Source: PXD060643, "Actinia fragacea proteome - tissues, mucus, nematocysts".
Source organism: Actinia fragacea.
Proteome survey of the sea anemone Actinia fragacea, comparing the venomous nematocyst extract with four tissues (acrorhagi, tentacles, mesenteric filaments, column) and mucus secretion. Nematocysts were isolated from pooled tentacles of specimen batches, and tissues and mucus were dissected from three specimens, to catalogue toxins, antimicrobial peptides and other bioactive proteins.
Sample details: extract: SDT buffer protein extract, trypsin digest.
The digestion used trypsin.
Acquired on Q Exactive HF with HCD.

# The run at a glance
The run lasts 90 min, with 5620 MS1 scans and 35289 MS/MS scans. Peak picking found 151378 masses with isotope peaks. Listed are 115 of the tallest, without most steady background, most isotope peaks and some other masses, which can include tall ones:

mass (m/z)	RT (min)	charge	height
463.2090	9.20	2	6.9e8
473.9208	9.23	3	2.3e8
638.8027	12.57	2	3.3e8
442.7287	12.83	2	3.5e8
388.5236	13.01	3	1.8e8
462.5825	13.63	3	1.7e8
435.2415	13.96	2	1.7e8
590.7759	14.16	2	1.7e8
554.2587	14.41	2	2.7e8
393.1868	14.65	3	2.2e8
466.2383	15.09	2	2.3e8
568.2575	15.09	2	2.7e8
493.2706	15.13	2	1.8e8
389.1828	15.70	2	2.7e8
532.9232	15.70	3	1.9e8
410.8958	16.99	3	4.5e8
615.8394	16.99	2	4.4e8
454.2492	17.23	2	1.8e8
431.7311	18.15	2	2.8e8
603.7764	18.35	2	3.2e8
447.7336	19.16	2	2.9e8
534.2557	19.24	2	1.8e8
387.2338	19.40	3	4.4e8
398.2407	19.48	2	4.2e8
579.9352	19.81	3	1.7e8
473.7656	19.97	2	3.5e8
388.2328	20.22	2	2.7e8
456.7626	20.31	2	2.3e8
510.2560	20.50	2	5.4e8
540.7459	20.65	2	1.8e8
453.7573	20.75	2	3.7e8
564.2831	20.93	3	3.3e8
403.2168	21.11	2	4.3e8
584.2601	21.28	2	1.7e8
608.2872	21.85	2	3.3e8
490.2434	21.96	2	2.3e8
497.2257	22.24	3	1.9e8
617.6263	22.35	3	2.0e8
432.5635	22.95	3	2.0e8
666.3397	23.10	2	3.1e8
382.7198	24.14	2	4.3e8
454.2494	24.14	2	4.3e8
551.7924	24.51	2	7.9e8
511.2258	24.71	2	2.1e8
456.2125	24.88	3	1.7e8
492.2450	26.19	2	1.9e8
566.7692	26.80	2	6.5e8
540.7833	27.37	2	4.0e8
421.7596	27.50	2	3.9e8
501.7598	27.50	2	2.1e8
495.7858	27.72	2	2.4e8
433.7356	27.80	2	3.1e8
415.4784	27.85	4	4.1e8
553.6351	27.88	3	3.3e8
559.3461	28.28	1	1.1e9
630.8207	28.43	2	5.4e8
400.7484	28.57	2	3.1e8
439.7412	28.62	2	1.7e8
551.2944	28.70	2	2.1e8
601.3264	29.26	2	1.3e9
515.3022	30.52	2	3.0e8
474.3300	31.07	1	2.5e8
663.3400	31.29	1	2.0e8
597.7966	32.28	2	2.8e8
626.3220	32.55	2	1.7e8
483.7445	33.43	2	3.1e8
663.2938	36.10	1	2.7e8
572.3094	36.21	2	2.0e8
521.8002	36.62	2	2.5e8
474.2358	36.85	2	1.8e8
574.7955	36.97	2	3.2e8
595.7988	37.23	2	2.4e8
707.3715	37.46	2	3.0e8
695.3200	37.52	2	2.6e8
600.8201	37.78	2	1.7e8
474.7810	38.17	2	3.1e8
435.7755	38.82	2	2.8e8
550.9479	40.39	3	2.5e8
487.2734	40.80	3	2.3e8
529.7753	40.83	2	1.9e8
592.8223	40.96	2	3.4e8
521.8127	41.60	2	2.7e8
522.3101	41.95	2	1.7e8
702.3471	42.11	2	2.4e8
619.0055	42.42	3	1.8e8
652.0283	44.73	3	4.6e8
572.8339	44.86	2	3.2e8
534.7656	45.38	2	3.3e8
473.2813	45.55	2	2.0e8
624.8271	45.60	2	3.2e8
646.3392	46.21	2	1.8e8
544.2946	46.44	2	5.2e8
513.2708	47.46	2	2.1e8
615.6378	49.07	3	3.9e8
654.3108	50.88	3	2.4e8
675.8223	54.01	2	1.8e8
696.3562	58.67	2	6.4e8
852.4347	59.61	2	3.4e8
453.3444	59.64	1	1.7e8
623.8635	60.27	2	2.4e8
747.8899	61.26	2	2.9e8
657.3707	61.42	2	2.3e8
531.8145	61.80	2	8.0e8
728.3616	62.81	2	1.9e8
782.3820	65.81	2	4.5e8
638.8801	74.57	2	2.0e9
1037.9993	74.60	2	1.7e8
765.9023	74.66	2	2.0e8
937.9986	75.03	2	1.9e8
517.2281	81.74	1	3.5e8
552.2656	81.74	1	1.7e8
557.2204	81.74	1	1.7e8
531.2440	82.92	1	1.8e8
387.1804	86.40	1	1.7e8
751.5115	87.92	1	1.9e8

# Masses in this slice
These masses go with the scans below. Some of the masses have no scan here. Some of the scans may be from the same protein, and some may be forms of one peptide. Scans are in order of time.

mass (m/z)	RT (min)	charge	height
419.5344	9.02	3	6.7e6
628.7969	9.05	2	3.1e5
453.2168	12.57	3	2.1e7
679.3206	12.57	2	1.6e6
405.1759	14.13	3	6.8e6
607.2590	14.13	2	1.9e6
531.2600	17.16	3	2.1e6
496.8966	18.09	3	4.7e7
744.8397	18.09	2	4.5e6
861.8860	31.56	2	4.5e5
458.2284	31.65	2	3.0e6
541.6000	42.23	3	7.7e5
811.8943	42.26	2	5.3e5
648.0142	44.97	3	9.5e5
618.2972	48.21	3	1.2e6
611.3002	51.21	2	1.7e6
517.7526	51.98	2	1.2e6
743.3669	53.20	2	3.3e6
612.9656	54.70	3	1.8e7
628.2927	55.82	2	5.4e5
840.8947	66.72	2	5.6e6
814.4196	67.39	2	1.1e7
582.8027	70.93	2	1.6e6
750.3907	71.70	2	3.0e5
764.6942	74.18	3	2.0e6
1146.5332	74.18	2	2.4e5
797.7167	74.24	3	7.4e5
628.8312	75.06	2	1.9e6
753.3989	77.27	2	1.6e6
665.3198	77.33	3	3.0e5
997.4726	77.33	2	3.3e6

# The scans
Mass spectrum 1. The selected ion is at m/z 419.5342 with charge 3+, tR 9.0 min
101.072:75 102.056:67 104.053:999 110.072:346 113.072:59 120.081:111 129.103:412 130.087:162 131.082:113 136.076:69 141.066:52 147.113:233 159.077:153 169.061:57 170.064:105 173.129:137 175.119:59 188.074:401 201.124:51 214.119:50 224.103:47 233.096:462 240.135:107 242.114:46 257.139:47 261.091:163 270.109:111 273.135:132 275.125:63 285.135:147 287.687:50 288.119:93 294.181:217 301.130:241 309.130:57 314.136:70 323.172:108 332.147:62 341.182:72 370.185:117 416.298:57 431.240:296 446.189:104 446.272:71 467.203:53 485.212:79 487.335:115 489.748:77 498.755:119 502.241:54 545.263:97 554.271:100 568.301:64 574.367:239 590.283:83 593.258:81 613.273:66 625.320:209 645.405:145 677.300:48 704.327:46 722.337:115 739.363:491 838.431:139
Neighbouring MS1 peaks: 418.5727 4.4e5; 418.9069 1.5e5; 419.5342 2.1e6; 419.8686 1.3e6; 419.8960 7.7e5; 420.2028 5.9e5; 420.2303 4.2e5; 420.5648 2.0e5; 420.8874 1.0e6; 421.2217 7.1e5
Match: MEGTVNGHHFK (prob. 99%)
Interpreted peaks:
147.113 → y1
294.181 → y2
431.240 → y3
568.301 → y4
625.320 → y5
739.363 → y6
370.185 → y6^2+
838.431 → y7
498.755 → y9^2+
261.091 → b2
129.103 → y1-18
130.087 → y1-17
722.337 → y6-17
489.748 → y9-18^2+
554.271 → y10-18^2+
233.096 → a2
131.082 → int. GT-28
141.066 → int. GT-18
159.077 → int. GT
173.129 → int. TV-28
201.124 → int. TV
214.119 → int. VN
257.139 → int. HF-28
270.109 → int. EGT-18
275.125 → int. HH
285.135 → int. HF
288.119 → int. EGT
309.130 → int. NGH
332.147 → int. GHH
446.189 → int. NGHH
102.056 → E immonium
104.053 → M immonium
110.072 → H immonium
120.081 → F immonium

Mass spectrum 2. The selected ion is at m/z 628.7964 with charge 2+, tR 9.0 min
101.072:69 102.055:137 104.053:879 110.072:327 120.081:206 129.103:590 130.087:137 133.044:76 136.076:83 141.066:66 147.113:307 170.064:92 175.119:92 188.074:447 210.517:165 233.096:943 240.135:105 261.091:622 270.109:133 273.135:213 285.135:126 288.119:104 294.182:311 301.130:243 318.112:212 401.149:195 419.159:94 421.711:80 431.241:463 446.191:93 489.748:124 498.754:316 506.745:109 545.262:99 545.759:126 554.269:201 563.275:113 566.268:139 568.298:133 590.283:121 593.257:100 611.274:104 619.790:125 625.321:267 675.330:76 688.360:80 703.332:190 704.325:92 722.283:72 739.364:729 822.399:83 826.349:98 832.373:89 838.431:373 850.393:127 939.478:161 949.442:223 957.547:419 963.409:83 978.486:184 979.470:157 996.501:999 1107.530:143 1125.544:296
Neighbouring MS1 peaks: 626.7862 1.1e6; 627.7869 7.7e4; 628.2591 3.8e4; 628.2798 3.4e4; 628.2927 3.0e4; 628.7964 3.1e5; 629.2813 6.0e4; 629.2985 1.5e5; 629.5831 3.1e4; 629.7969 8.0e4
The same neutral mass as scan 1, in a different charge state and at about the same time. Shared peaks include scan 1's y1, y2, y3, y4, y5, y6, y7 and y9^2+.
Match: MEGTVNGHHFK (prob. 99%)
Interpreted peaks:
147.113 → y1
294.182 → y2
431.241 → y3
568.298 → y4
625.321 → y5
739.364 → y6
838.431 → y7
939.478 → y8
996.501 → y9
498.754 → y9^2+
1125.544 → y10
563.275 → y10^2+
261.091 → b2
318.112 → b3
419.159 → b4
826.349 → b8
963.409 → b9
129.103 → y1-18
130.087 → y1-17
978.486 → y9-18
979.470 → y9-17
489.748 → y9-18^2+
1107.530 → y10-18
554.269 → y10-18^2+
401.149 → b4-18
233.096 → a2
619.790 → precursor-18^2+
270.109 → int. EGT-18
285.135 → int. HF
288.119 → int. EGT
446.191 → int. NGHH
102.055 → E immonium
104.053 → M immonium
110.072 → H immonium
120.081 → F immonium

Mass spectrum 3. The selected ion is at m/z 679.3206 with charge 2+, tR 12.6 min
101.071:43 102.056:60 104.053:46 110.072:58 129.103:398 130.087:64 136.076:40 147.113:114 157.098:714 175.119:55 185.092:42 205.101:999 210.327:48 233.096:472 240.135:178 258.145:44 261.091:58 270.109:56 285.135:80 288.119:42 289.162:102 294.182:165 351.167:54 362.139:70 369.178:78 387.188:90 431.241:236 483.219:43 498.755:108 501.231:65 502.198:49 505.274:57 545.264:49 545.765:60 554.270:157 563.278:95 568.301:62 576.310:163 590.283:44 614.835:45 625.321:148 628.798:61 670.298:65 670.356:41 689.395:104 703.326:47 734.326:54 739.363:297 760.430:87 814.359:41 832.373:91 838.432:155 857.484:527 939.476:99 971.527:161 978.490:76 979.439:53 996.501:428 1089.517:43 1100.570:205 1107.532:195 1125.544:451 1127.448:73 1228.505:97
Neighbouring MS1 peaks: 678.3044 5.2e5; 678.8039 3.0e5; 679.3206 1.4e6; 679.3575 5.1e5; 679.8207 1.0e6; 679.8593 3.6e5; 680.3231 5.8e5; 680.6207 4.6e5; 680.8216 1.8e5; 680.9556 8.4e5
Against scan 1, this peptide measures about 101.05 Da heavier. Shared peaks include that scan's y1, y2, y3, y4, y5, y6, y7 and y9^2+. Moved by the same mass: that scan's b2 to 362.139 (b3 here).
Match: TMEGTVNGHHFK (prob. 99%)
Interpreted peaks:
147.113 → y1
294.182 → y2
431.241 → y3
568.301 → y4
625.321 → y5
739.363 → y6
838.432 → y7
939.476 → y8
996.501 → y9
498.755 → y9^2+
1125.544 → y10
563.278 → y10^2+
628.798 → y11^2+
233.096 → b2
362.139 → b3
129.103 → y1-18
130.087 → y1-17
978.490 → y9-18
1107.532 → y10-18
554.270 → y10-18^2+
502.198 → b5-18
205.101 → a2
240.135 → int. GTV-18
258.145 → int. GTV
261.091 → int. ME
270.109 → int. EGT-18
285.135 → int. HF
288.119 → int. EGT
387.188 → int. EGTV
102.056 → E immonium
104.053 → M immonium
110.072 → H immonium

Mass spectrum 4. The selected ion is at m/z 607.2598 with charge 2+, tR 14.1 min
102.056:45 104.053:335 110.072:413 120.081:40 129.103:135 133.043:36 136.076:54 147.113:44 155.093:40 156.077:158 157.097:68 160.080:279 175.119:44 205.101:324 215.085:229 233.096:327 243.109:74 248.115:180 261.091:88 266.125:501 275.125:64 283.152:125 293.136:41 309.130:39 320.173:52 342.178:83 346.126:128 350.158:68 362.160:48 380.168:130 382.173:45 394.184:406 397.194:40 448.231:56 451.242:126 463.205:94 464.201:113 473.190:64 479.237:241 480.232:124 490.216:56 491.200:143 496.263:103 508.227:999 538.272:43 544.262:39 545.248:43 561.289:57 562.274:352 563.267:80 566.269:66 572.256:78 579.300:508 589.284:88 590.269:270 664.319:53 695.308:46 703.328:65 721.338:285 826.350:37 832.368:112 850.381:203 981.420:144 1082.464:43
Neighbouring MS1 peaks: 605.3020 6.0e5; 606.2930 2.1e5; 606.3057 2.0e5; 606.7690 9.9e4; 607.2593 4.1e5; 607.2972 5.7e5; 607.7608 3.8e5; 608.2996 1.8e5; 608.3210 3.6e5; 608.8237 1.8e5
Match: MTMEGTVNGHH (prob. 99%)
Interpreted peaks:
156.077 → y1
293.136 → y2
350.158 → y3
464.201 → y4
563.267 → y5
664.319 → y6
721.338 → y7
850.381 → y8
981.420 → y9
1082.464 → y10
233.096 → b2
275.125 → y2-18
703.328 → y7-18
832.368 → y8-18
215.085 → b2-18
346.126 → b3-18
205.101 → a2
309.130 → int. NGH
102.056 → E immonium
104.053 → M immonium
110.072 → H immonium

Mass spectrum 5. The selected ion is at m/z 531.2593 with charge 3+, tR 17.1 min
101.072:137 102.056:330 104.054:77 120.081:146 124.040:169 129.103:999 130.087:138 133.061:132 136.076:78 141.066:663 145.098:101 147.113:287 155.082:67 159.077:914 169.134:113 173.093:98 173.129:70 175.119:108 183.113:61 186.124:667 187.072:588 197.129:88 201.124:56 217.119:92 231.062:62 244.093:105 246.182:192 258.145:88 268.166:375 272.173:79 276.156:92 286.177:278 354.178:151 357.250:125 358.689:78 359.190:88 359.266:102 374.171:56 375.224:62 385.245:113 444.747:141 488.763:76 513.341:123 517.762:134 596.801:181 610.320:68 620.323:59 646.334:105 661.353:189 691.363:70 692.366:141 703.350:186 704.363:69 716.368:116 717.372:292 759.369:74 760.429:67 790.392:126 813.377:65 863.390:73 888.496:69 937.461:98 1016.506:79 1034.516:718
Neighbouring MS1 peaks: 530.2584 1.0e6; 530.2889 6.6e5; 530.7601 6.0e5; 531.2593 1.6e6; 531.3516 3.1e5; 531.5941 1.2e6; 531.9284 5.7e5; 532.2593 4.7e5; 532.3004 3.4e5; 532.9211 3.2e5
Match: GEGEGKPFEGTQVEK (prob. 99%)
Interpreted peaks:
147.113 → y1
276.156 → y2
375.224 → y3
661.353 → y6
790.392 → y7
937.461 → y8
1034.516 → y9
517.762 → y9^2+
610.320 → y11^2+
703.350 → y13^2+
187.072 → b2
244.093 → b3
129.103 → y1-18
130.087 → y1-17
258.145 → y2-18
1016.506 → y9-18
159.077 → a2
374.171 → int. PFE
101.072 → Q immonium
102.056 → E immonium
120.081 → F immonium

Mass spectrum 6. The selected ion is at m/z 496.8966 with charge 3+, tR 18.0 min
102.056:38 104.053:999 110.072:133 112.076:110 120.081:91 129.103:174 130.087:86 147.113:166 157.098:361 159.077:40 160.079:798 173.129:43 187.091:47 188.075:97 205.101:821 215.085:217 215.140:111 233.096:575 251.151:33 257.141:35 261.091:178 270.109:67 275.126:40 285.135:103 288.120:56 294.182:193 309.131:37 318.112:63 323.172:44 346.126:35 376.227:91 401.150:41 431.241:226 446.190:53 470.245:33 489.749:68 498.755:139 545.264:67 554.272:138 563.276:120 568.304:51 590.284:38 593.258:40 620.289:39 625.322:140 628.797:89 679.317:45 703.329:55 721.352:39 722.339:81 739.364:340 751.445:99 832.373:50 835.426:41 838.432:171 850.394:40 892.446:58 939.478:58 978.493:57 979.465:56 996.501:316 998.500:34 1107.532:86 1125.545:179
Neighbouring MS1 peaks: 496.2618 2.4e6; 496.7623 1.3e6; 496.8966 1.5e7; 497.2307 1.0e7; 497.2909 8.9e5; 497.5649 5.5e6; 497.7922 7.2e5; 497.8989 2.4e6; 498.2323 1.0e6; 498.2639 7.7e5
Against scan 3, this peptide measures about 131.04 Da heavier. Shared peaks include that scan's y6, y7, y8, y9, y9^2+, y10, y10^2+ and y11^2+.
Match: MTMEGTVNGHHFK (prob. 99%)
Interpreted peaks:
147.113 → y1
294.182 → y2
431.241 → y3
568.304 → y4
625.322 → y5
739.364 → y6
838.432 → y7
939.478 → y8
470.245 → y8^2+
996.501 → y9
498.755 → y9^2+
1125.545 → y10
563.276 → y10^2+
628.797 → y11^2+
679.317 → y12^2+
233.096 → b2
129.103 → y1-18
130.087 → y1-17
722.339 → y6-17
978.493 → y9-18
489.749 → y9-18^2+
1107.532 → y10-18
554.272 → y10-18^2+
620.289 → y11-17^2+
215.085 → b2-18
346.126 → b3-18
205.101 → a2
159.077 → int. GT
257.141 → int. HF-28
261.091 → int. ME
270.109 → int. EGT-18
275.126 → int. HH
285.135 → int. HF
288.120 → int. EGT
309.131 → int. NGH
318.112 → int. MEG
446.190 → int. NGHH
102.056 → E immonium
104.053 → M immonium
110.072 → H immonium
120.081 → F immonium

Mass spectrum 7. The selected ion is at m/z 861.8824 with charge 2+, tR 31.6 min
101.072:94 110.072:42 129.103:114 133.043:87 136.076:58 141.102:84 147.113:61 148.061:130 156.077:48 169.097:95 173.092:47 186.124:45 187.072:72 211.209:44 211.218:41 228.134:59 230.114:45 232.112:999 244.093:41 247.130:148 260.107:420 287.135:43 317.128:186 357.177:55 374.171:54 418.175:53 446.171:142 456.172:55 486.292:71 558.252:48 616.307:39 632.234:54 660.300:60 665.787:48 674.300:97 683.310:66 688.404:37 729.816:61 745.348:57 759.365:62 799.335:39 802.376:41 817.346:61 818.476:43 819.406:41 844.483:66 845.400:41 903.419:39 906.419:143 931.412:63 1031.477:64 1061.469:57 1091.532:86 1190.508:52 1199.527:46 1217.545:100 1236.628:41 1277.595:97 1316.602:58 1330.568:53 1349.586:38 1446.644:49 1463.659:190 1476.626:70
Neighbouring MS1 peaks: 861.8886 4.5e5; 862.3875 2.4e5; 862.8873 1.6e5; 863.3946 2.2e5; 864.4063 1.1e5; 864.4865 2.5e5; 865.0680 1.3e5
Match: C(cam)VGEGEGKPFEGTQVE (prob. 90%)
Interpreted peaks:
148.061 → y1
247.130 → y2
906.419 → y8
1091.532 → y10
1277.595 → y12
1463.659 → y14
260.107 → b2
317.128 → b3
446.171 → b4
632.234 → b6
817.346 → b8
1061.469 → b10
1190.508 → b11
1476.626 → b14
357.177 → y3-18
1446.644 → y14-17
799.335 → b8-18
1330.568 → b13-18
665.787 → b13-18^2+
729.816 → b14-18^2+
133.043 → a1
232.112 → a2
418.175 → a4
186.124 → int. GK
187.072 → int. GE
228.134 → int. QV
230.114 → int. TQ
244.093 → int. GEG
287.135 → int. GTQ
374.171 → int. PFE
660.300 → int. PFEGTQ
101.072 → Q immonium

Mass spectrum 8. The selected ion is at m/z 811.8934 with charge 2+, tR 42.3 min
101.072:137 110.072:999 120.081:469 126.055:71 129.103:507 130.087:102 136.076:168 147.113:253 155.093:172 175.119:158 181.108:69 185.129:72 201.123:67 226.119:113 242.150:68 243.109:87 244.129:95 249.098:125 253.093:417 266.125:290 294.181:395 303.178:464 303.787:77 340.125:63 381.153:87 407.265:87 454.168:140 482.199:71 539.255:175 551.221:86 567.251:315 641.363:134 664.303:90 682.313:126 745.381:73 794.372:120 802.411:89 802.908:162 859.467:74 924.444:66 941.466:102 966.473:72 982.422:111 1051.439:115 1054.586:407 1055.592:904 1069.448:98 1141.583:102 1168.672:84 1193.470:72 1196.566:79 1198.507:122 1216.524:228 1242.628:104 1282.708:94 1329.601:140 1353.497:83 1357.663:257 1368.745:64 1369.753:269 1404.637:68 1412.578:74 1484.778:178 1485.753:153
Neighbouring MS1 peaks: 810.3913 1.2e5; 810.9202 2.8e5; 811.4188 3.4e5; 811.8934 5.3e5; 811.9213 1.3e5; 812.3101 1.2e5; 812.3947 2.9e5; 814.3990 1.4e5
Match: HQDTSIQGDSFIFK (prob. 99%)
Interpreted peaks:
147.113 → y1
294.181 → y2
407.265 → y3
641.363 → y5
941.466 → y8
1141.583 → y10
1242.628 → y11
1357.663 → y12
266.125 → b2
381.153 → b3
482.199 → b4
682.313 → b6
982.422 → b9
1069.448 → b10
1216.524 → b11
1329.601 → b12
129.103 → y1-18
130.087 → y1-17
924.444 → y8-17
249.098 → b2-17
551.221 → b5-18
664.303 → b6-18
1051.439 → b10-18
1198.507 → b11-18
201.123 → int. SI
242.150 → int. IQ
101.072 → Q immonium
110.072 → H immonium
120.081 → F immonium

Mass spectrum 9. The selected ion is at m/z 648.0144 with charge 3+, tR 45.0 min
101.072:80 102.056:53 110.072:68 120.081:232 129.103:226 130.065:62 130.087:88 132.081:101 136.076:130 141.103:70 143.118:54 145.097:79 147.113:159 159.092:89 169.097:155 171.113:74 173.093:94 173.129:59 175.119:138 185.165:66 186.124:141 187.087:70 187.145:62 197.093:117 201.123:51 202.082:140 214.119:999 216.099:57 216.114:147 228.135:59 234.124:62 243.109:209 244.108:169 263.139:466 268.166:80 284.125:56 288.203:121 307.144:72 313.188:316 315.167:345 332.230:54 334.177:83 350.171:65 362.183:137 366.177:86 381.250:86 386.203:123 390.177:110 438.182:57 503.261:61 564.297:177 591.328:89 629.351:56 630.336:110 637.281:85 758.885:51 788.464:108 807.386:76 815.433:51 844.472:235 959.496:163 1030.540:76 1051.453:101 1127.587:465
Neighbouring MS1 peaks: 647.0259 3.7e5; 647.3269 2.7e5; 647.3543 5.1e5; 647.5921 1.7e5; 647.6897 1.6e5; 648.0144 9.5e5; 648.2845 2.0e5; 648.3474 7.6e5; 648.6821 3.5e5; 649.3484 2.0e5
Match: VNVIGANFPANGPVM(ox)QR(me)K (prob. 30%)
Interpreted peaks:
147.113 → y1
959.496 → y8
1030.540 → y9
1127.587 → y10
564.297 → y10^2+
758.885 → y14^2+
214.119 → b2
313.188 → b3
815.433 → b8
129.103 → y1-18
130.087 → y1-17
386.203 → y6-17^2+
197.093 → b2-17
186.124 → a2
243.109 → int. GAN
390.177 → int. GANF
101.072 → Q immonium
120.081 → F immonium

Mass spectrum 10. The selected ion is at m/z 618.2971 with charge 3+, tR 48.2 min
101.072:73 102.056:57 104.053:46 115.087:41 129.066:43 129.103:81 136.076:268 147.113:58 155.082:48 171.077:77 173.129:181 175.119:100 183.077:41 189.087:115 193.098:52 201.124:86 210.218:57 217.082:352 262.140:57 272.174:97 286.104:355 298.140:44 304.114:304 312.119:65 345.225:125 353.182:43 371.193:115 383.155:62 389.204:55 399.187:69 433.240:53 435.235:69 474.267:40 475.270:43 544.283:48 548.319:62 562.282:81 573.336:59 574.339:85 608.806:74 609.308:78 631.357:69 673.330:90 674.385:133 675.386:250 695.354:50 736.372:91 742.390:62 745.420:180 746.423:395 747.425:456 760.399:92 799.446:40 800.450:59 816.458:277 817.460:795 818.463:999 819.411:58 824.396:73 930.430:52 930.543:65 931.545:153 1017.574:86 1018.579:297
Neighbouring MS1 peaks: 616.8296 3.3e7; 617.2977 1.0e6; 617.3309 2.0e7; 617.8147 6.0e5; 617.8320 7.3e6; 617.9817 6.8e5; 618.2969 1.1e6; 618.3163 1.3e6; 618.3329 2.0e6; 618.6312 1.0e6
Match: KTAGWEPC(cam)VEM(ox)LYPR (prob. 90%)
Interpreted peaks:
175.119 → y1
272.174 → y2
435.235 → y3
548.319 → y4
695.354 → y5
824.396 → y6
544.283 → b5
673.330 → b6
631.357 → y5-64
760.399 → y6-64
102.056 → E immonium
104.053 → M immonium
136.076 → Y immonium
Further peaks fit a co-eluting peptide: TDSIAATVEGLR (2+), giving b2 217.082, b3 304.114, y3 345.225, y4 474.267, y5 573.336, y6 674.385, y7 745.420, y8 816.458

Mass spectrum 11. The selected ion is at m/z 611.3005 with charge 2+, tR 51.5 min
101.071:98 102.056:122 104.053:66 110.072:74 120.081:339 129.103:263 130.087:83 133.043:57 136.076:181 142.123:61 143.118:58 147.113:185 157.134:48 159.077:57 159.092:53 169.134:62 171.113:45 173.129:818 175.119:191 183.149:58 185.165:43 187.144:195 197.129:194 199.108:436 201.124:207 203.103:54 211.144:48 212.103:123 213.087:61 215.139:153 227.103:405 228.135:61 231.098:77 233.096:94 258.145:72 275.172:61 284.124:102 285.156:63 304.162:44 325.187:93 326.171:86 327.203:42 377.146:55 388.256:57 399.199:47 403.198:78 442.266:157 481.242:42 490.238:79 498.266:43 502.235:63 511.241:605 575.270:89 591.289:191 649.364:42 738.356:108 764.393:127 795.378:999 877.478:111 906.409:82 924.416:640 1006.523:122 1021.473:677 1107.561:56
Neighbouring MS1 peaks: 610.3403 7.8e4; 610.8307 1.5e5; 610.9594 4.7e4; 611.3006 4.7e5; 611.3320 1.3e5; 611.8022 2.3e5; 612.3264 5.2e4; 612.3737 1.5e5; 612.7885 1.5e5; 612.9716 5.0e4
Match: SLPEGFTWER (prob. 99%)
Interpreted peaks:
175.119 → y1
304.162 → y2
490.238 → y3
591.289 → y4
738.356 → y5
795.378 → y6
924.416 → y7
1021.473 → y8
511.241 → y8^2+
201.124 → b2
906.409 → y7-18
502.235 → y8-18^2+
173.129 → a2
183.149 → int. LP-28
199.108 → int. PE-28
211.144 → int. LP
227.103 → int. PE
284.124 → int. PEG
102.056 → E immonium
120.081 → F immonium
159.092 → W immonium

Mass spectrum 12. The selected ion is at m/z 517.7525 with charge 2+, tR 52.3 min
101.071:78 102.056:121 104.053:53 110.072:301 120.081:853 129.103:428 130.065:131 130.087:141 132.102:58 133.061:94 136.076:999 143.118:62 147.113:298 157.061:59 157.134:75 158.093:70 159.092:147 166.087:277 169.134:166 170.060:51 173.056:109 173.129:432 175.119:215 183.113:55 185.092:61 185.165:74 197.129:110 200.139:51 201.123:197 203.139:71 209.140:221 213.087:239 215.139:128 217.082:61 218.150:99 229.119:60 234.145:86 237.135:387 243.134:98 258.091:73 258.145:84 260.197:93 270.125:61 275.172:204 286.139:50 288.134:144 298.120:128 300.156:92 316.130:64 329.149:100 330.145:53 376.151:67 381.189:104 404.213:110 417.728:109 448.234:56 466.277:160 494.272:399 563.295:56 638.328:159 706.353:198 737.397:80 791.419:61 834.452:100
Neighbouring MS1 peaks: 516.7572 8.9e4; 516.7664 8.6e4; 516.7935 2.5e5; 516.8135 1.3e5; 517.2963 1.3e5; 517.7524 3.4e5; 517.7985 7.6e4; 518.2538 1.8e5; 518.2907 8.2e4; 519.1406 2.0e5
Match: HVSGIPDYF (prob. 98%)
Interpreted peaks:
166.087 → y1
329.149 → y2
237.135 → b2
381.189 → b4
494.272 → b5
706.353 → b7
209.140 → a2
466.277 → a5
258.145 → int. SGI
376.151 → int. PDY
110.072 → H immonium
120.081 → F immonium
136.076 → Y immonium

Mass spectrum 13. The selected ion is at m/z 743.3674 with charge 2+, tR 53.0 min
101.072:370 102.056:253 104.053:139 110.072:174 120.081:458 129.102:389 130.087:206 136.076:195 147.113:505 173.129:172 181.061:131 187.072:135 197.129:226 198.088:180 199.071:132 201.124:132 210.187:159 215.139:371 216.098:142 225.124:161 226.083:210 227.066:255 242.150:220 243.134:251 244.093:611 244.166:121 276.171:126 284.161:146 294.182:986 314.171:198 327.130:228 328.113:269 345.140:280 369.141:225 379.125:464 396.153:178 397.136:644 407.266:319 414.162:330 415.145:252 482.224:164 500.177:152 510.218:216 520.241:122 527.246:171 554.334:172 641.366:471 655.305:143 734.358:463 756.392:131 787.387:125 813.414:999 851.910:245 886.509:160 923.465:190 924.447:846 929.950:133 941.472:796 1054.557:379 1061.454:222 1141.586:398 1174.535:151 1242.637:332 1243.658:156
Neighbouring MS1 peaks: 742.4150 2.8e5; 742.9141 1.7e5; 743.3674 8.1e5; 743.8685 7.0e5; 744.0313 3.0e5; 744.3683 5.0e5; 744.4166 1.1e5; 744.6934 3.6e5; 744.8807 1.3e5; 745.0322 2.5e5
Compared with scan 8, the neutral mass is about 137.05 Da lighter. The peaks in common include that scan's y1, y2, y3, y5, y8, y10 and y11. Moved by the same mass: that scan's b3 to 244.093 (b2 here), b4 to 345.140 (b3 here).
Match: QDTSIQGDSFIFK (prob. 99%)
Interpreted peaks:
147.113 → y1
294.182 → y2
407.266 → y3
554.334 → y4
641.366 → y5
756.392 → y6
813.414 → y7
941.472 → y8
1054.557 → y9
1141.586 → y10
1242.637 → y11
244.093 → b2
345.140 → b3
129.102 → y1-18
130.087 → y1-17
276.171 → y2-18
923.465 → y8-18
924.447 → y8-17
226.083 → b2-18
227.066 → b2-17
327.130 → b3-18
328.113 → b3-17
414.162 → b4-18
415.145 → b4-17
527.246 → b5-18
655.305 → b6-18
1061.454 → b10-18
1174.535 → b11-18
101.072 → a1
216.098 → a2
734.358 → precursor-18^2+
173.129 → int. SI-28
201.124 → int. SI
242.150 → int. IQ
120.081 → F immonium

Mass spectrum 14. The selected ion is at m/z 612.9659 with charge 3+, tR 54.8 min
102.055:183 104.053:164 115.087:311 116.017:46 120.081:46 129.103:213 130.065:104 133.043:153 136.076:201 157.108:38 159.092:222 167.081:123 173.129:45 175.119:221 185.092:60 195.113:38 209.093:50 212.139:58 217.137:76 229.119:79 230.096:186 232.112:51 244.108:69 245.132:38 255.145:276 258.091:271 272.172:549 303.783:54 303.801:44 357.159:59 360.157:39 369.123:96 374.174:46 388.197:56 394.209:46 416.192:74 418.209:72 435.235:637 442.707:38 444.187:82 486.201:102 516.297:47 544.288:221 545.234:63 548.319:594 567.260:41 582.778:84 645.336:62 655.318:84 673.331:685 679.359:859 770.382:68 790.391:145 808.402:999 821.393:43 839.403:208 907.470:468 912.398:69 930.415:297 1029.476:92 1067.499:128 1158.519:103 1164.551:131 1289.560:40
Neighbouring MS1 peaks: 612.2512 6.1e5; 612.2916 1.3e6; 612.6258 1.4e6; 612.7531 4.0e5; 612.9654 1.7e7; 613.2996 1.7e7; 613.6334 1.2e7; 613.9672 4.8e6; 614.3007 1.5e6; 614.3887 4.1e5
Against scan 10, this peptide measures about 15.99 Da lighter. The peaks in common include scan 10's b5, b6, y1, y2, y3 and y4. Shifted by that mass: scan 10's y5 to 679.359, y6 to 808.402.
Match: KTAGWEPC(cam)VEMLYPR (prob. 99%)
Interpreted peaks:
175.119 → y1
272.172 → y2
435.235 → y3
548.319 → y4
679.359 → y5
808.402 → y6
907.470 → y7
1067.499 → y8
1164.551 → y9
582.778 → y9^2+
544.288 → b5
673.331 → b6
770.382 → b7
930.415 → b8
1029.476 → b9
1158.519 → b10
1289.560 → b11
157.108 → y1-18
255.145 → y2-17
418.209 → y3-17
790.391 → y6-18
212.139 → b2-18
655.318 → b6-18
912.398 → b8-18
645.336 → a6
217.137 → int. ML-28
229.119 → int. VE
230.096 → int. PC(cam)-28
244.108 → int. GW
245.132 → int. ML
258.091 → int. PC(cam)
357.159 → int. PC(cam)V
360.157 → int. VEM
374.174 → int. EML
416.192 → int. TAGW
444.187 → int. AGWE
486.201 → int. EPC(cam)V
102.055 → E immonium
104.053 → M immonium
133.043 → C(cam) immonium
136.076 → Y immonium
159.092 → W immonium

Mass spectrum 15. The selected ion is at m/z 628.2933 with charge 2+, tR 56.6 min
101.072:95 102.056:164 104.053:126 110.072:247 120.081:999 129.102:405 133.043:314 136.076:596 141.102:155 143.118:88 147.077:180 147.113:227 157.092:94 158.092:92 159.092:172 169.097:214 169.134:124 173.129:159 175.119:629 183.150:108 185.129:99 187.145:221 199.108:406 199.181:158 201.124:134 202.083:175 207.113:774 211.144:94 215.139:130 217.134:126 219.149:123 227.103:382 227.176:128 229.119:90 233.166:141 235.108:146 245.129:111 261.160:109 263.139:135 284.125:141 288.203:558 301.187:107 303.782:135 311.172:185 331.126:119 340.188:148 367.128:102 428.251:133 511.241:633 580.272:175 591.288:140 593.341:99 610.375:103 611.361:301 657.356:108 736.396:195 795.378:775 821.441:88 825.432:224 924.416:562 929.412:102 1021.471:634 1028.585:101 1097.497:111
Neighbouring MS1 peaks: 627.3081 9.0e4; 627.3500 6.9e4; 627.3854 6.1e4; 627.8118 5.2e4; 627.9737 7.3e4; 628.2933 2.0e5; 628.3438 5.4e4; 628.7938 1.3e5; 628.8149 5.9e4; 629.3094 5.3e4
Match: SFPEGFTWER (prob. 99%)
Interpreted peaks:
175.119 → y1
591.288 → y4
795.378 → y6
924.416 → y7
1021.471 → y8
511.241 → y8^2+
235.108 → b2
158.092 → y1-17
207.113 → a2
284.125 → int. PEG
102.056 → E immonium
120.081 → F immonium
159.092 → W immonium

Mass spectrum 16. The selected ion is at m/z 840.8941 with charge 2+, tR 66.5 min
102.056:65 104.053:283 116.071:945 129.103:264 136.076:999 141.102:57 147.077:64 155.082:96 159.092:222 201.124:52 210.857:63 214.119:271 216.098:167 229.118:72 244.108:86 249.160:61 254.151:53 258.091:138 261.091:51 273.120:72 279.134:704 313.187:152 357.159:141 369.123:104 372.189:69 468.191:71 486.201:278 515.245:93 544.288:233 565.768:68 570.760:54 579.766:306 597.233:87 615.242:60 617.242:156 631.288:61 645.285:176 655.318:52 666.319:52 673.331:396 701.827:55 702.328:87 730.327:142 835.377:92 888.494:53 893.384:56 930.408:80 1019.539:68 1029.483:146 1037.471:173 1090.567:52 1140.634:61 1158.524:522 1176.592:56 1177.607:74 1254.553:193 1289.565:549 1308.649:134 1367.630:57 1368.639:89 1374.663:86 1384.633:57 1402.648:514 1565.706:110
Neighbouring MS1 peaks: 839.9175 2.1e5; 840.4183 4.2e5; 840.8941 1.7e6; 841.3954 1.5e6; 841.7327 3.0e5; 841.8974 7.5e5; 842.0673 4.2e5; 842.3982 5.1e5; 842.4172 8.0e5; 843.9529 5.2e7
Against scan 14, this peptide measures about 156.10 Da lighter. Recurring here: that scan's b5, b6, b8, b9, b10 and b11. Moved by the same mass: that scan's y2 to 116.071 (y1 here), y3 to 279.134 (y2 here).
Match: KTAGWEPC(cam)VEMLYP (prob. 99%)
Interpreted peaks:
116.071 → y1
279.134 → y2
544.288 → b5
673.331 → b6
930.408 → b8
1029.483 → b9
515.245 → b9^2+
1158.524 → b10
579.766 → b10^2+
1289.565 → b11
645.285 → b11^2+
1402.648 → b12
701.827 → b12^2+
1565.706 → b13
893.384 → y7-18
655.318 → b6-18
570.760 → b10-18^2+
1384.633 → b12-18
1374.663 → a12
201.124 → int. VE-28
229.118 → int. VE
244.108 → int. GW
258.091 → int. PC(cam)
261.091 → int. EM
357.159 → int. PC(cam)V
486.201 → int. EPC(cam)V
617.242 → int. PC(cam)VEM
730.327 → int. PC(cam)VEML
102.056 → E immonium
104.053 → M immonium
136.076 → Y immonium
159.092 → W immonium
702.328 → b12^2+ 13C

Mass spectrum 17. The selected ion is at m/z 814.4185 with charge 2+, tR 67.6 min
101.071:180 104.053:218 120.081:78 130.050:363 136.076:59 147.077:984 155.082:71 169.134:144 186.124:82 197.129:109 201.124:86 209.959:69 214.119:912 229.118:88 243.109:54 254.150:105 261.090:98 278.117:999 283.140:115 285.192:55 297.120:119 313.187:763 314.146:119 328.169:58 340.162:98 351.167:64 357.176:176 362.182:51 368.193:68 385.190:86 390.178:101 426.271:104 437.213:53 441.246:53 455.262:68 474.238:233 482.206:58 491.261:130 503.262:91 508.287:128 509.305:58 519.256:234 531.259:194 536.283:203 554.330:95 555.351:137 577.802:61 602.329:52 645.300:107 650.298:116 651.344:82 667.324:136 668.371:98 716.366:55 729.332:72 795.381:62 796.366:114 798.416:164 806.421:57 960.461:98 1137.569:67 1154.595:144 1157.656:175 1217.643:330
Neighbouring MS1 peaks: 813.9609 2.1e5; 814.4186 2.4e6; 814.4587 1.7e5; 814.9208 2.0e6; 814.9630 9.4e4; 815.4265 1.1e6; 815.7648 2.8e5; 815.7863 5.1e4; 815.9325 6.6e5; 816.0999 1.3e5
Match: VNVIGANFPANGPVMQ (prob. 99%)
Interpreted peaks:
147.077 → y1
278.117 → y2
474.238 → y4
531.259 → y5
645.300 → y6
960.461 → y9
214.119 → b2
313.187 → b3
426.271 → b4
554.330 → b6
668.371 → b7
1154.595 → b12
130.050 → y1-17
261.090 → y2-17
796.366 → y8-17
651.344 → b7-17
798.416 → b8-17
1137.569 → b12-17
186.124 → a2
285.192 → a3
155.082 → int. GP
169.134 → int. PV-28
197.129 → int. PV
243.109 → int. GAN
254.150 → int. GPV
283.140 → int. PAN
328.169 → int. PVM
340.162 → int. PANG
368.193 → int. NGPV
385.190 → int. GPVM
390.178 → int. GANF
437.213 → int. PANGP
536.283 → int. PANGPV
101.071 → Q immonium
104.053 → M immonium
120.081 → F immonium

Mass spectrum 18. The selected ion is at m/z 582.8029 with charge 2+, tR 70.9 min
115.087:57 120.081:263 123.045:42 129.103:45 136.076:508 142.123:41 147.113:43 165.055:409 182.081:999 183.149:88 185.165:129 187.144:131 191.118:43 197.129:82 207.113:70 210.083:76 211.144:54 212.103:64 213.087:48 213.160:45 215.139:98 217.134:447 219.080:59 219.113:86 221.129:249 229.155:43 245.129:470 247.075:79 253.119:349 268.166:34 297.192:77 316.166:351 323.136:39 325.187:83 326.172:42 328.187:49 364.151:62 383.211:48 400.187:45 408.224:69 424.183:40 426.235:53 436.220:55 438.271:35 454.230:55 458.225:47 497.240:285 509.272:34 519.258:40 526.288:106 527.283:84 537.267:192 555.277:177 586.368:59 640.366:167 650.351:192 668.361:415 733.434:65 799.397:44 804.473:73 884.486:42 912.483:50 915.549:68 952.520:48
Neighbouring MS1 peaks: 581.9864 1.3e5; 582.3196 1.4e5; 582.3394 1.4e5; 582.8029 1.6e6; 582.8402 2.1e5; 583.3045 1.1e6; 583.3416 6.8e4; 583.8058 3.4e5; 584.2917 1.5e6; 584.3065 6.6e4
Match: ITEGGPLPFAY (prob. 99%)
Interpreted peaks:
182.081 → y1
253.119 → y2
400.187 → y3
497.240 → y4
215.139 → b2
458.225 → b5
555.277 → b6
668.361 → b7
912.483 → b9
197.129 → b2-18
326.172 → b3-18
537.267 → b6-18
650.351 → b7-18
187.144 → a2
527.283 → a6
640.366 → a7
884.486 → a9
183.149 → int. PL-28
191.118 → int. FA-28
211.144 → int. PL
212.103 → int. GGP
217.134 → int. PF-28
219.113 → int. FA
245.129 → int. PF
268.166 → int. GPL
316.166 → int. PFA
325.187 → int. GGPL
120.081 → F immonium
136.076 → Y immonium

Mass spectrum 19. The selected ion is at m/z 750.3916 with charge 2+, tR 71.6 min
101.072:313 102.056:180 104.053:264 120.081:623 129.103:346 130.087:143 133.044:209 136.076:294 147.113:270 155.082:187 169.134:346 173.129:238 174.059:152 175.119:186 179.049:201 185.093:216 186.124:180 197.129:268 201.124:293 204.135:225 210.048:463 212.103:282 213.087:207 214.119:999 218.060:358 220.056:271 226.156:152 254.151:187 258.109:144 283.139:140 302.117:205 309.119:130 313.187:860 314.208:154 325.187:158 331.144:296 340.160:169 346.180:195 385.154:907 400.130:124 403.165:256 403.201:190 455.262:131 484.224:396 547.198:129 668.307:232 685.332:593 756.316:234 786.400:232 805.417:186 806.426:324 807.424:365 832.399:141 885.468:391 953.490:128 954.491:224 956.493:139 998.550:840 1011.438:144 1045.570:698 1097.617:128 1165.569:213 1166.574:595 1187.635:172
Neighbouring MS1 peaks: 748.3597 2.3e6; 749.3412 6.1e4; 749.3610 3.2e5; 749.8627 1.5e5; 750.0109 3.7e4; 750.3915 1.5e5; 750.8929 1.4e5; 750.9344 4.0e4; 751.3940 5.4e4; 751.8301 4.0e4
Compared with scan 17, this peptide measures about 128.05 Da lighter. Recurring here: that scan's b2 and b3. Shifted by that mass: that scan's y4 to 346.180 (y3 here), y5 to 403.201 (y4 here), y9 to 832.399 (y8 here).
Match: VNVIGANFPANGPVM (prob. 80%)
Interpreted peaks:
346.180 → y3
403.201 → y4
685.332 → y7
832.399 → y8
214.119 → b2
313.187 → b3
668.307 → y7-17
186.124 → a2
254.151 → int. GPV
283.139 → int. PAN
340.160 → int. PANG
104.053 → M immonium
120.081 → F immonium

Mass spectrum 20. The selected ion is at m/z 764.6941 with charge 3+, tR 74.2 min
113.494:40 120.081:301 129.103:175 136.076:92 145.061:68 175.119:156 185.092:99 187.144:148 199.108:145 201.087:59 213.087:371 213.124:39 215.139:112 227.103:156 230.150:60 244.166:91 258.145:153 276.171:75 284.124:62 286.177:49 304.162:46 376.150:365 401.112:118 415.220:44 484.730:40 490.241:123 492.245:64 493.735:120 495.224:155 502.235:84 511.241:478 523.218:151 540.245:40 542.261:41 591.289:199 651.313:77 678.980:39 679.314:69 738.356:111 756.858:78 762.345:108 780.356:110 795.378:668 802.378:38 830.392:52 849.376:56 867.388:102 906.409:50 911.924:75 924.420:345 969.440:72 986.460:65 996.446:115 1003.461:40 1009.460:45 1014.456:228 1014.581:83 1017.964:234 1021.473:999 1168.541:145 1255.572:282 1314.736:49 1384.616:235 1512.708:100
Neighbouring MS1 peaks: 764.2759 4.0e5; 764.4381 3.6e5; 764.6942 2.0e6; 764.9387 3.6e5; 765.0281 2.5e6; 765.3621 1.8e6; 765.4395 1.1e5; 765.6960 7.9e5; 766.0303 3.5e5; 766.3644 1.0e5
Compared with scan 15, this peptide measures about 1036.49 Da heavier. Recurring here: scan 15's y1, y4, y6, y7, y8 and y8^2+.
Match: SGIPDYFKESFPEGFTWER (prob. 99%)
Interpreted peaks:
175.119 → y1
304.162 → y2
490.241 → y3
591.289 → y4
738.356 → y5
795.378 → y6
924.420 → y7
1021.473 → y8
511.241 → y8^2+
1168.541 → y9
1255.572 → y10
1384.616 → y11
1512.708 → y12
756.858 → y12^2+
830.392 → y13^2+
911.924 → y14^2+
969.440 → y15^2+
1017.964 → y16^2+
678.980 → y16^3+
145.061 → b2
258.145 → b3
780.356 → b7
906.409 → y7-18
1003.461 → y8-18
502.235 → y8-18^2+
1009.460 → y16-17^2+
762.345 → b7-18
230.150 → a3
185.092 → int. PD-28
199.108 → int. PE-28
213.087 → int. PD
227.103 → int. PE
276.171 → int. FK
284.124 → int. PEG
376.150 → int. PDY
492.245 → int. FKES
523.218 → int. PDYF
651.313 → int. PDYFK
120.081 → F immonium
136.076 → Y immonium
679.314 → y16^3+ 13C

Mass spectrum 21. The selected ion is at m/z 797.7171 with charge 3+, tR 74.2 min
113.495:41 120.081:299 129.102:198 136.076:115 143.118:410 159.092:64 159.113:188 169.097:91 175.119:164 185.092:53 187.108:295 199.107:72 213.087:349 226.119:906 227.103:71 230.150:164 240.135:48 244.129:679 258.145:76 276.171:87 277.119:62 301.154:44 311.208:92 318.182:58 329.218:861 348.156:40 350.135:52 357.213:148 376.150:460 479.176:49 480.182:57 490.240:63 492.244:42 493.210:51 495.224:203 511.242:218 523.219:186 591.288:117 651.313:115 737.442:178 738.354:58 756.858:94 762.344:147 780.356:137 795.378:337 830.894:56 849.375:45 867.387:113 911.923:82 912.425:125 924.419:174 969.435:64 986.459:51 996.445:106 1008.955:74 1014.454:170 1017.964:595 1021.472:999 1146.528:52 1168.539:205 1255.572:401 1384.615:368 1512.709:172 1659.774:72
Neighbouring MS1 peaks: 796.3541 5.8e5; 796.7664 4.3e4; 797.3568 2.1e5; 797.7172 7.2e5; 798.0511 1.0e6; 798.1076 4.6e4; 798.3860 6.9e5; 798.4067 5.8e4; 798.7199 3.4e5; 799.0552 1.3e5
Relative to scan 20, this peptide measures about 99.07 Da heavier. Recurring here: scan 20's y9, y10, y11, y12, y12^2+, y14^2+, y15^2+ and y16^2+. Moved by the same mass: scan 20's b2 to 244.129 (b3 here), b3 to 357.213 (b4 here).
Match: VSGIPDYFKESFPEGFTWER (prob. 99%)
Interpreted peaks:
175.119 → y1
490.240 → y3
591.288 → y4
738.354 → y5
795.378 → y6
924.419 → y7
1021.472 → y8
511.242 → y8^2+
1168.539 → y9
1255.572 → y10
1384.615 → y11
1512.709 → y12
756.858 → y12^2+
1659.774 → y13
911.923 → y14^2+
969.435 → y15^2+
1017.964 → y16^2+
1146.528 → y19^2+
187.108 → b2
244.129 → b3
357.213 → b4
1008.955 → y16-18^2+
169.097 → b2-18
226.119 → b3-18
159.113 → a2
329.218 → a4
185.092 → int. PD-28
199.107 → int. PE-28
213.087 → int. PD
227.103 → int. PE
230.150 → int. KE-28
240.135 → int. KE-18
258.145 → int. KE
276.171 → int. FK
376.150 → int. PDY
492.244 → int. FKES
523.219 → int. PDYF
651.313 → int. PDYFK
780.356 → int. PDYFKE
120.081 → F immonium
136.076 → Y immonium
159.092 → W immonium
912.425 → y14^2+ 13C

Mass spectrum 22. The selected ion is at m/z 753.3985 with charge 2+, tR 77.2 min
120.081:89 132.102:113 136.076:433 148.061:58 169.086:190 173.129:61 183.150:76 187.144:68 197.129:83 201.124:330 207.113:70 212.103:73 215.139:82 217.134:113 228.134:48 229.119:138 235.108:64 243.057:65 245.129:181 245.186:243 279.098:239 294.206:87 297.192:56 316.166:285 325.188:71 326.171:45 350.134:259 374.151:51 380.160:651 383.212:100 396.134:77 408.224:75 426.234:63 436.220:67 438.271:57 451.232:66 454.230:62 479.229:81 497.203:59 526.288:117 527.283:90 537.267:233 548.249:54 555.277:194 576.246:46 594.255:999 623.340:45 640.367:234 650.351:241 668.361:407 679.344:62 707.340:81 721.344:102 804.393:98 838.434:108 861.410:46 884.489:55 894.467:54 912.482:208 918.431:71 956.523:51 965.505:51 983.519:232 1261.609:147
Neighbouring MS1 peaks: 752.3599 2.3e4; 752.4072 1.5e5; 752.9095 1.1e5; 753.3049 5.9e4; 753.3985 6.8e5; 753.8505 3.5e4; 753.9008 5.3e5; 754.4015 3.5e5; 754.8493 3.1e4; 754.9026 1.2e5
Relative to scan 18, this peptide measures about 341.19 Da heavier. Recurring here: that scan's b2, b6, b7 and b9. Shifted by that mass: that scan's y4 to 838.434 (y7 here).
Match: ITEGGPLPFAYDIL (prob. 99%)
Interpreted peaks:
132.102 → y1
245.186 → y2
838.434 → y7
215.139 → b2
555.277 → b6
668.361 → b7
912.482 → b9
983.519 → b10
1261.609 → b12
197.129 → b2-18
326.171 → b3-18
537.267 → b6-18
650.351 → b7-18
894.467 → b9-18
965.505 → b10-18
187.144 → a2
527.283 → a6
640.367 → a7
884.489 → a9
212.103 → int. GGP
316.166 → int. PFA
325.188 → int. GGPL
350.134 → int. AYD
479.229 → int. PFAY
497.203 → int. FAYD
594.255 → int. PFAYD
707.340 → int. PFAYDI
120.081 → F immonium
136.076 → Y immonium

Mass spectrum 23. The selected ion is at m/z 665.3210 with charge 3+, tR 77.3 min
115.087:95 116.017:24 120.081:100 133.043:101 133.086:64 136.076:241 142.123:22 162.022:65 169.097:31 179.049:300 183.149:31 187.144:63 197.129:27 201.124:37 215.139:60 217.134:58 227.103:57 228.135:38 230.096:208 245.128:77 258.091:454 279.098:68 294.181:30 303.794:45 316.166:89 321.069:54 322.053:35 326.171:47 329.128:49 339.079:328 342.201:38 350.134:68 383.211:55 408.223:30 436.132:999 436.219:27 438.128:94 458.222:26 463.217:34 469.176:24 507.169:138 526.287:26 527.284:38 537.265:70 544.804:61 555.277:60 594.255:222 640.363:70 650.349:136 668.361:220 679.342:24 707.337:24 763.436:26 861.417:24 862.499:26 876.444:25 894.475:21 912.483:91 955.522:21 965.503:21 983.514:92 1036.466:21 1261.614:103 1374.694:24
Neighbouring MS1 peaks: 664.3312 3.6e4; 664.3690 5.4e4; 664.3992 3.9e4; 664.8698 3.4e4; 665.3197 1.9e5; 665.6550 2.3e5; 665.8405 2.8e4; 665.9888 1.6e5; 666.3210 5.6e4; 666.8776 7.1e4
Compared with scan 22, the neutral mass is about 488.16 Da heavier. Recurring here: that scan's b2, b6, b7, b9, b10 and b12.
Match: ITEGGPLPFAYDILAPC(cam)C(cam) (prob. 99%)
Interpreted peaks:
179.049 → y1
339.079 → y2
436.132 → y3
507.169 → y4
215.139 → b2
458.222 → b5
555.277 → b6
668.361 → b7
912.483 → b9
983.514 → b10
1261.614 → b12
1374.694 → b13
321.069 → y2-18
197.129 → b2-18
326.171 → b3-18
537.265 → b6-18
650.349 → b7-18
894.475 → b9-18
965.503 → b10-18
187.144 → a2
527.284 → a6
640.363 → a7
955.522 → a10
169.097 → int. AP
217.134 → int. PF-28
230.096 → int. PC(cam)-28
245.128 → int. PF
258.091 → int. PC(cam)
279.098 → int. YD
316.166 → int. PFA
329.128 → int. APC(cam)
342.201 → int. DIL
350.134 → int. AYD
463.217 → int. AYDI
594.255 → int. PFAYD
707.337 → int. PFAYDI
120.081 → F immonium
133.043 → C(cam) immonium
136.076 → Y immonium

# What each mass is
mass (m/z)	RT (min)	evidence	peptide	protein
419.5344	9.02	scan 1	MEGTVNGHHFK	GFP-like non-fluorescent chromoprotein FP595 (A0A6P8H3W9)
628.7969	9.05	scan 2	MEGTVNGHHFK	GFP-like non-fluorescent chromoprotein FP595 (A0A6P8H3W9)
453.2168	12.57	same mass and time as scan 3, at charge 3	TMEGTVNGHHFK	GFP-like non-fluorescent chromoprotein FP595 (A0A6P8H3W9)
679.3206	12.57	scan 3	TMEGTVNGHHFK	GFP-like non-fluorescent chromoprotein FP595 (A0A6P8H3W9)
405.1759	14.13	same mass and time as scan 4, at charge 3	MTMEGTVNGHH	GFP-like non-fluorescent chromoprotein FP595 (A0A6P8H3W9)
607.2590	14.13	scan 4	MTMEGTVNGHH	GFP-like non-fluorescent chromoprotein FP595 (A0A6P8H3W9)
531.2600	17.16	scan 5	GEGEGKPFEGTQVEK	a variant or close relative of GFP-like non-fluorescent chromoprotein FP595 (A0A6P8H3W9)
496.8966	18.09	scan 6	MTMEGTVNGHHFK	GFP-like non-fluorescent chromoprotein FP595 (A0A6P8H3W9)
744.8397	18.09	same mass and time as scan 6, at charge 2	MTMEGTVNGHHFK	GFP-like non-fluorescent chromoprotein FP595 (A0A6P8H3W9)
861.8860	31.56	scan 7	C(cam)VGEGEGKPFEGTQVE	a variant or close relative of GFP-like non-fluorescent chromoprotein FP595 (A0A6P8H3W9)
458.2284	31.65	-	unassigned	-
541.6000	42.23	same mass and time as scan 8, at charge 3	HQDTSIQGDSFIFK	a variant or close relative of GFP-like non-fluorescent chromoprotein FP595 (A0A6P8H3W9)
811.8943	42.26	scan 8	HQDTSIQGDSFIFK	a variant or close relative of GFP-like non-fluorescent chromoprotein FP595 (A0A6P8H3W9)
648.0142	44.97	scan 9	VNVIGANFPANGPVM(ox)QR(me)K (only a guess)	GFP-like non-fluorescent chromoprotein FP595 (A0A6P8H3W9), if the peptide is right
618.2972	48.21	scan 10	KTAGWEPC(cam)VEM(ox)LYPR	GFP-like non-fluorescent chromoprotein FP595 (A0A6P8H3W9)
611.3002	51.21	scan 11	SLPEGFTWER	a variant or close relative of GFP-like non-fluorescent chromoprotein FP595 (A0A6P8H3W9)
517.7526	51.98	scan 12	HVSGIPDYF	GFP-like non-fluorescent chromoprotein FP595 (A0A6P8H3W9)
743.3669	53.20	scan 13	QDTSIQGDSFIFK	a variant or close relative of GFP-like non-fluorescent chromoprotein FP595 (A0A6P8H3W9)
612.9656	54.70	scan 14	KTAGWEPC(cam)VEMLYPR	GFP-like non-fluorescent chromoprotein FP595 (A0A6P8H3W9)
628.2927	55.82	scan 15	SFPEGFTWER	GFP-like non-fluorescent chromoprotein FP595 (A0A6P8H3W9)
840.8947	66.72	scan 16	KTAGWEPC(cam)VEMLYP	GFP-like non-fluorescent chromoprotein FP595 (A0A6P8H3W9)
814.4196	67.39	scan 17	VNVIGANFPANGPVMQ	GFP-like non-fluorescent chromoprotein FP595 (A0A6P8H3W9)
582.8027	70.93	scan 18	ITEGGPLPFAY	GFP-like non-fluorescent chromoprotein FP595 (A0A6P8H3W9)
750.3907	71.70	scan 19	VNVIGANFPANGPVM (uncertain)	GFP-like non-fluorescent chromoprotein FP595 (A0A6P8H3W9), if the peptide is right
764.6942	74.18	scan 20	SGIPDYFKESFPEGFTWER	GFP-like non-fluorescent chromoprotein FP595 (A0A6P8H3W9)
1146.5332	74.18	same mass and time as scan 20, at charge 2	SGIPDYFKESFPEGFTWER	GFP-like non-fluorescent chromoprotein FP595 (A0A6P8H3W9)
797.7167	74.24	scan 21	VSGIPDYFKESFPEGFTWER	GFP-like non-fluorescent chromoprotein FP595 (A0A6P8H3W9)
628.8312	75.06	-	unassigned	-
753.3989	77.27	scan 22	ITEGGPLPFAYDIL	GFP-like non-fluorescent chromoprotein FP595 (A0A6P8H3W9)
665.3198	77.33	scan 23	ITEGGPLPFAYDILAPC(cam)C(cam)	GFP-like non-fluorescent chromoprotein FP595 (A0A6P8H3W9)
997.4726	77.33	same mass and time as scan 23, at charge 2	ITEGGPLPFAYDILAPC(cam)C(cam)	GFP-like non-fluorescent chromoprotein FP595 (A0A6P8H3W9)

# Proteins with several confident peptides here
- Scans 1, 2, 3, 4, 5, 6, 7, 8, 10, 11, 12, 13, 14, 15, 16, 17, 18, 20, 21, 22 and 23: 19 peptides of GFP-like non-fluorescent chromoprotein FP595 (LOC116287602, A0A6P8H3W9, Actinia tenebrosa) or of its close relatives. Scans 9 and 19 may belong here too.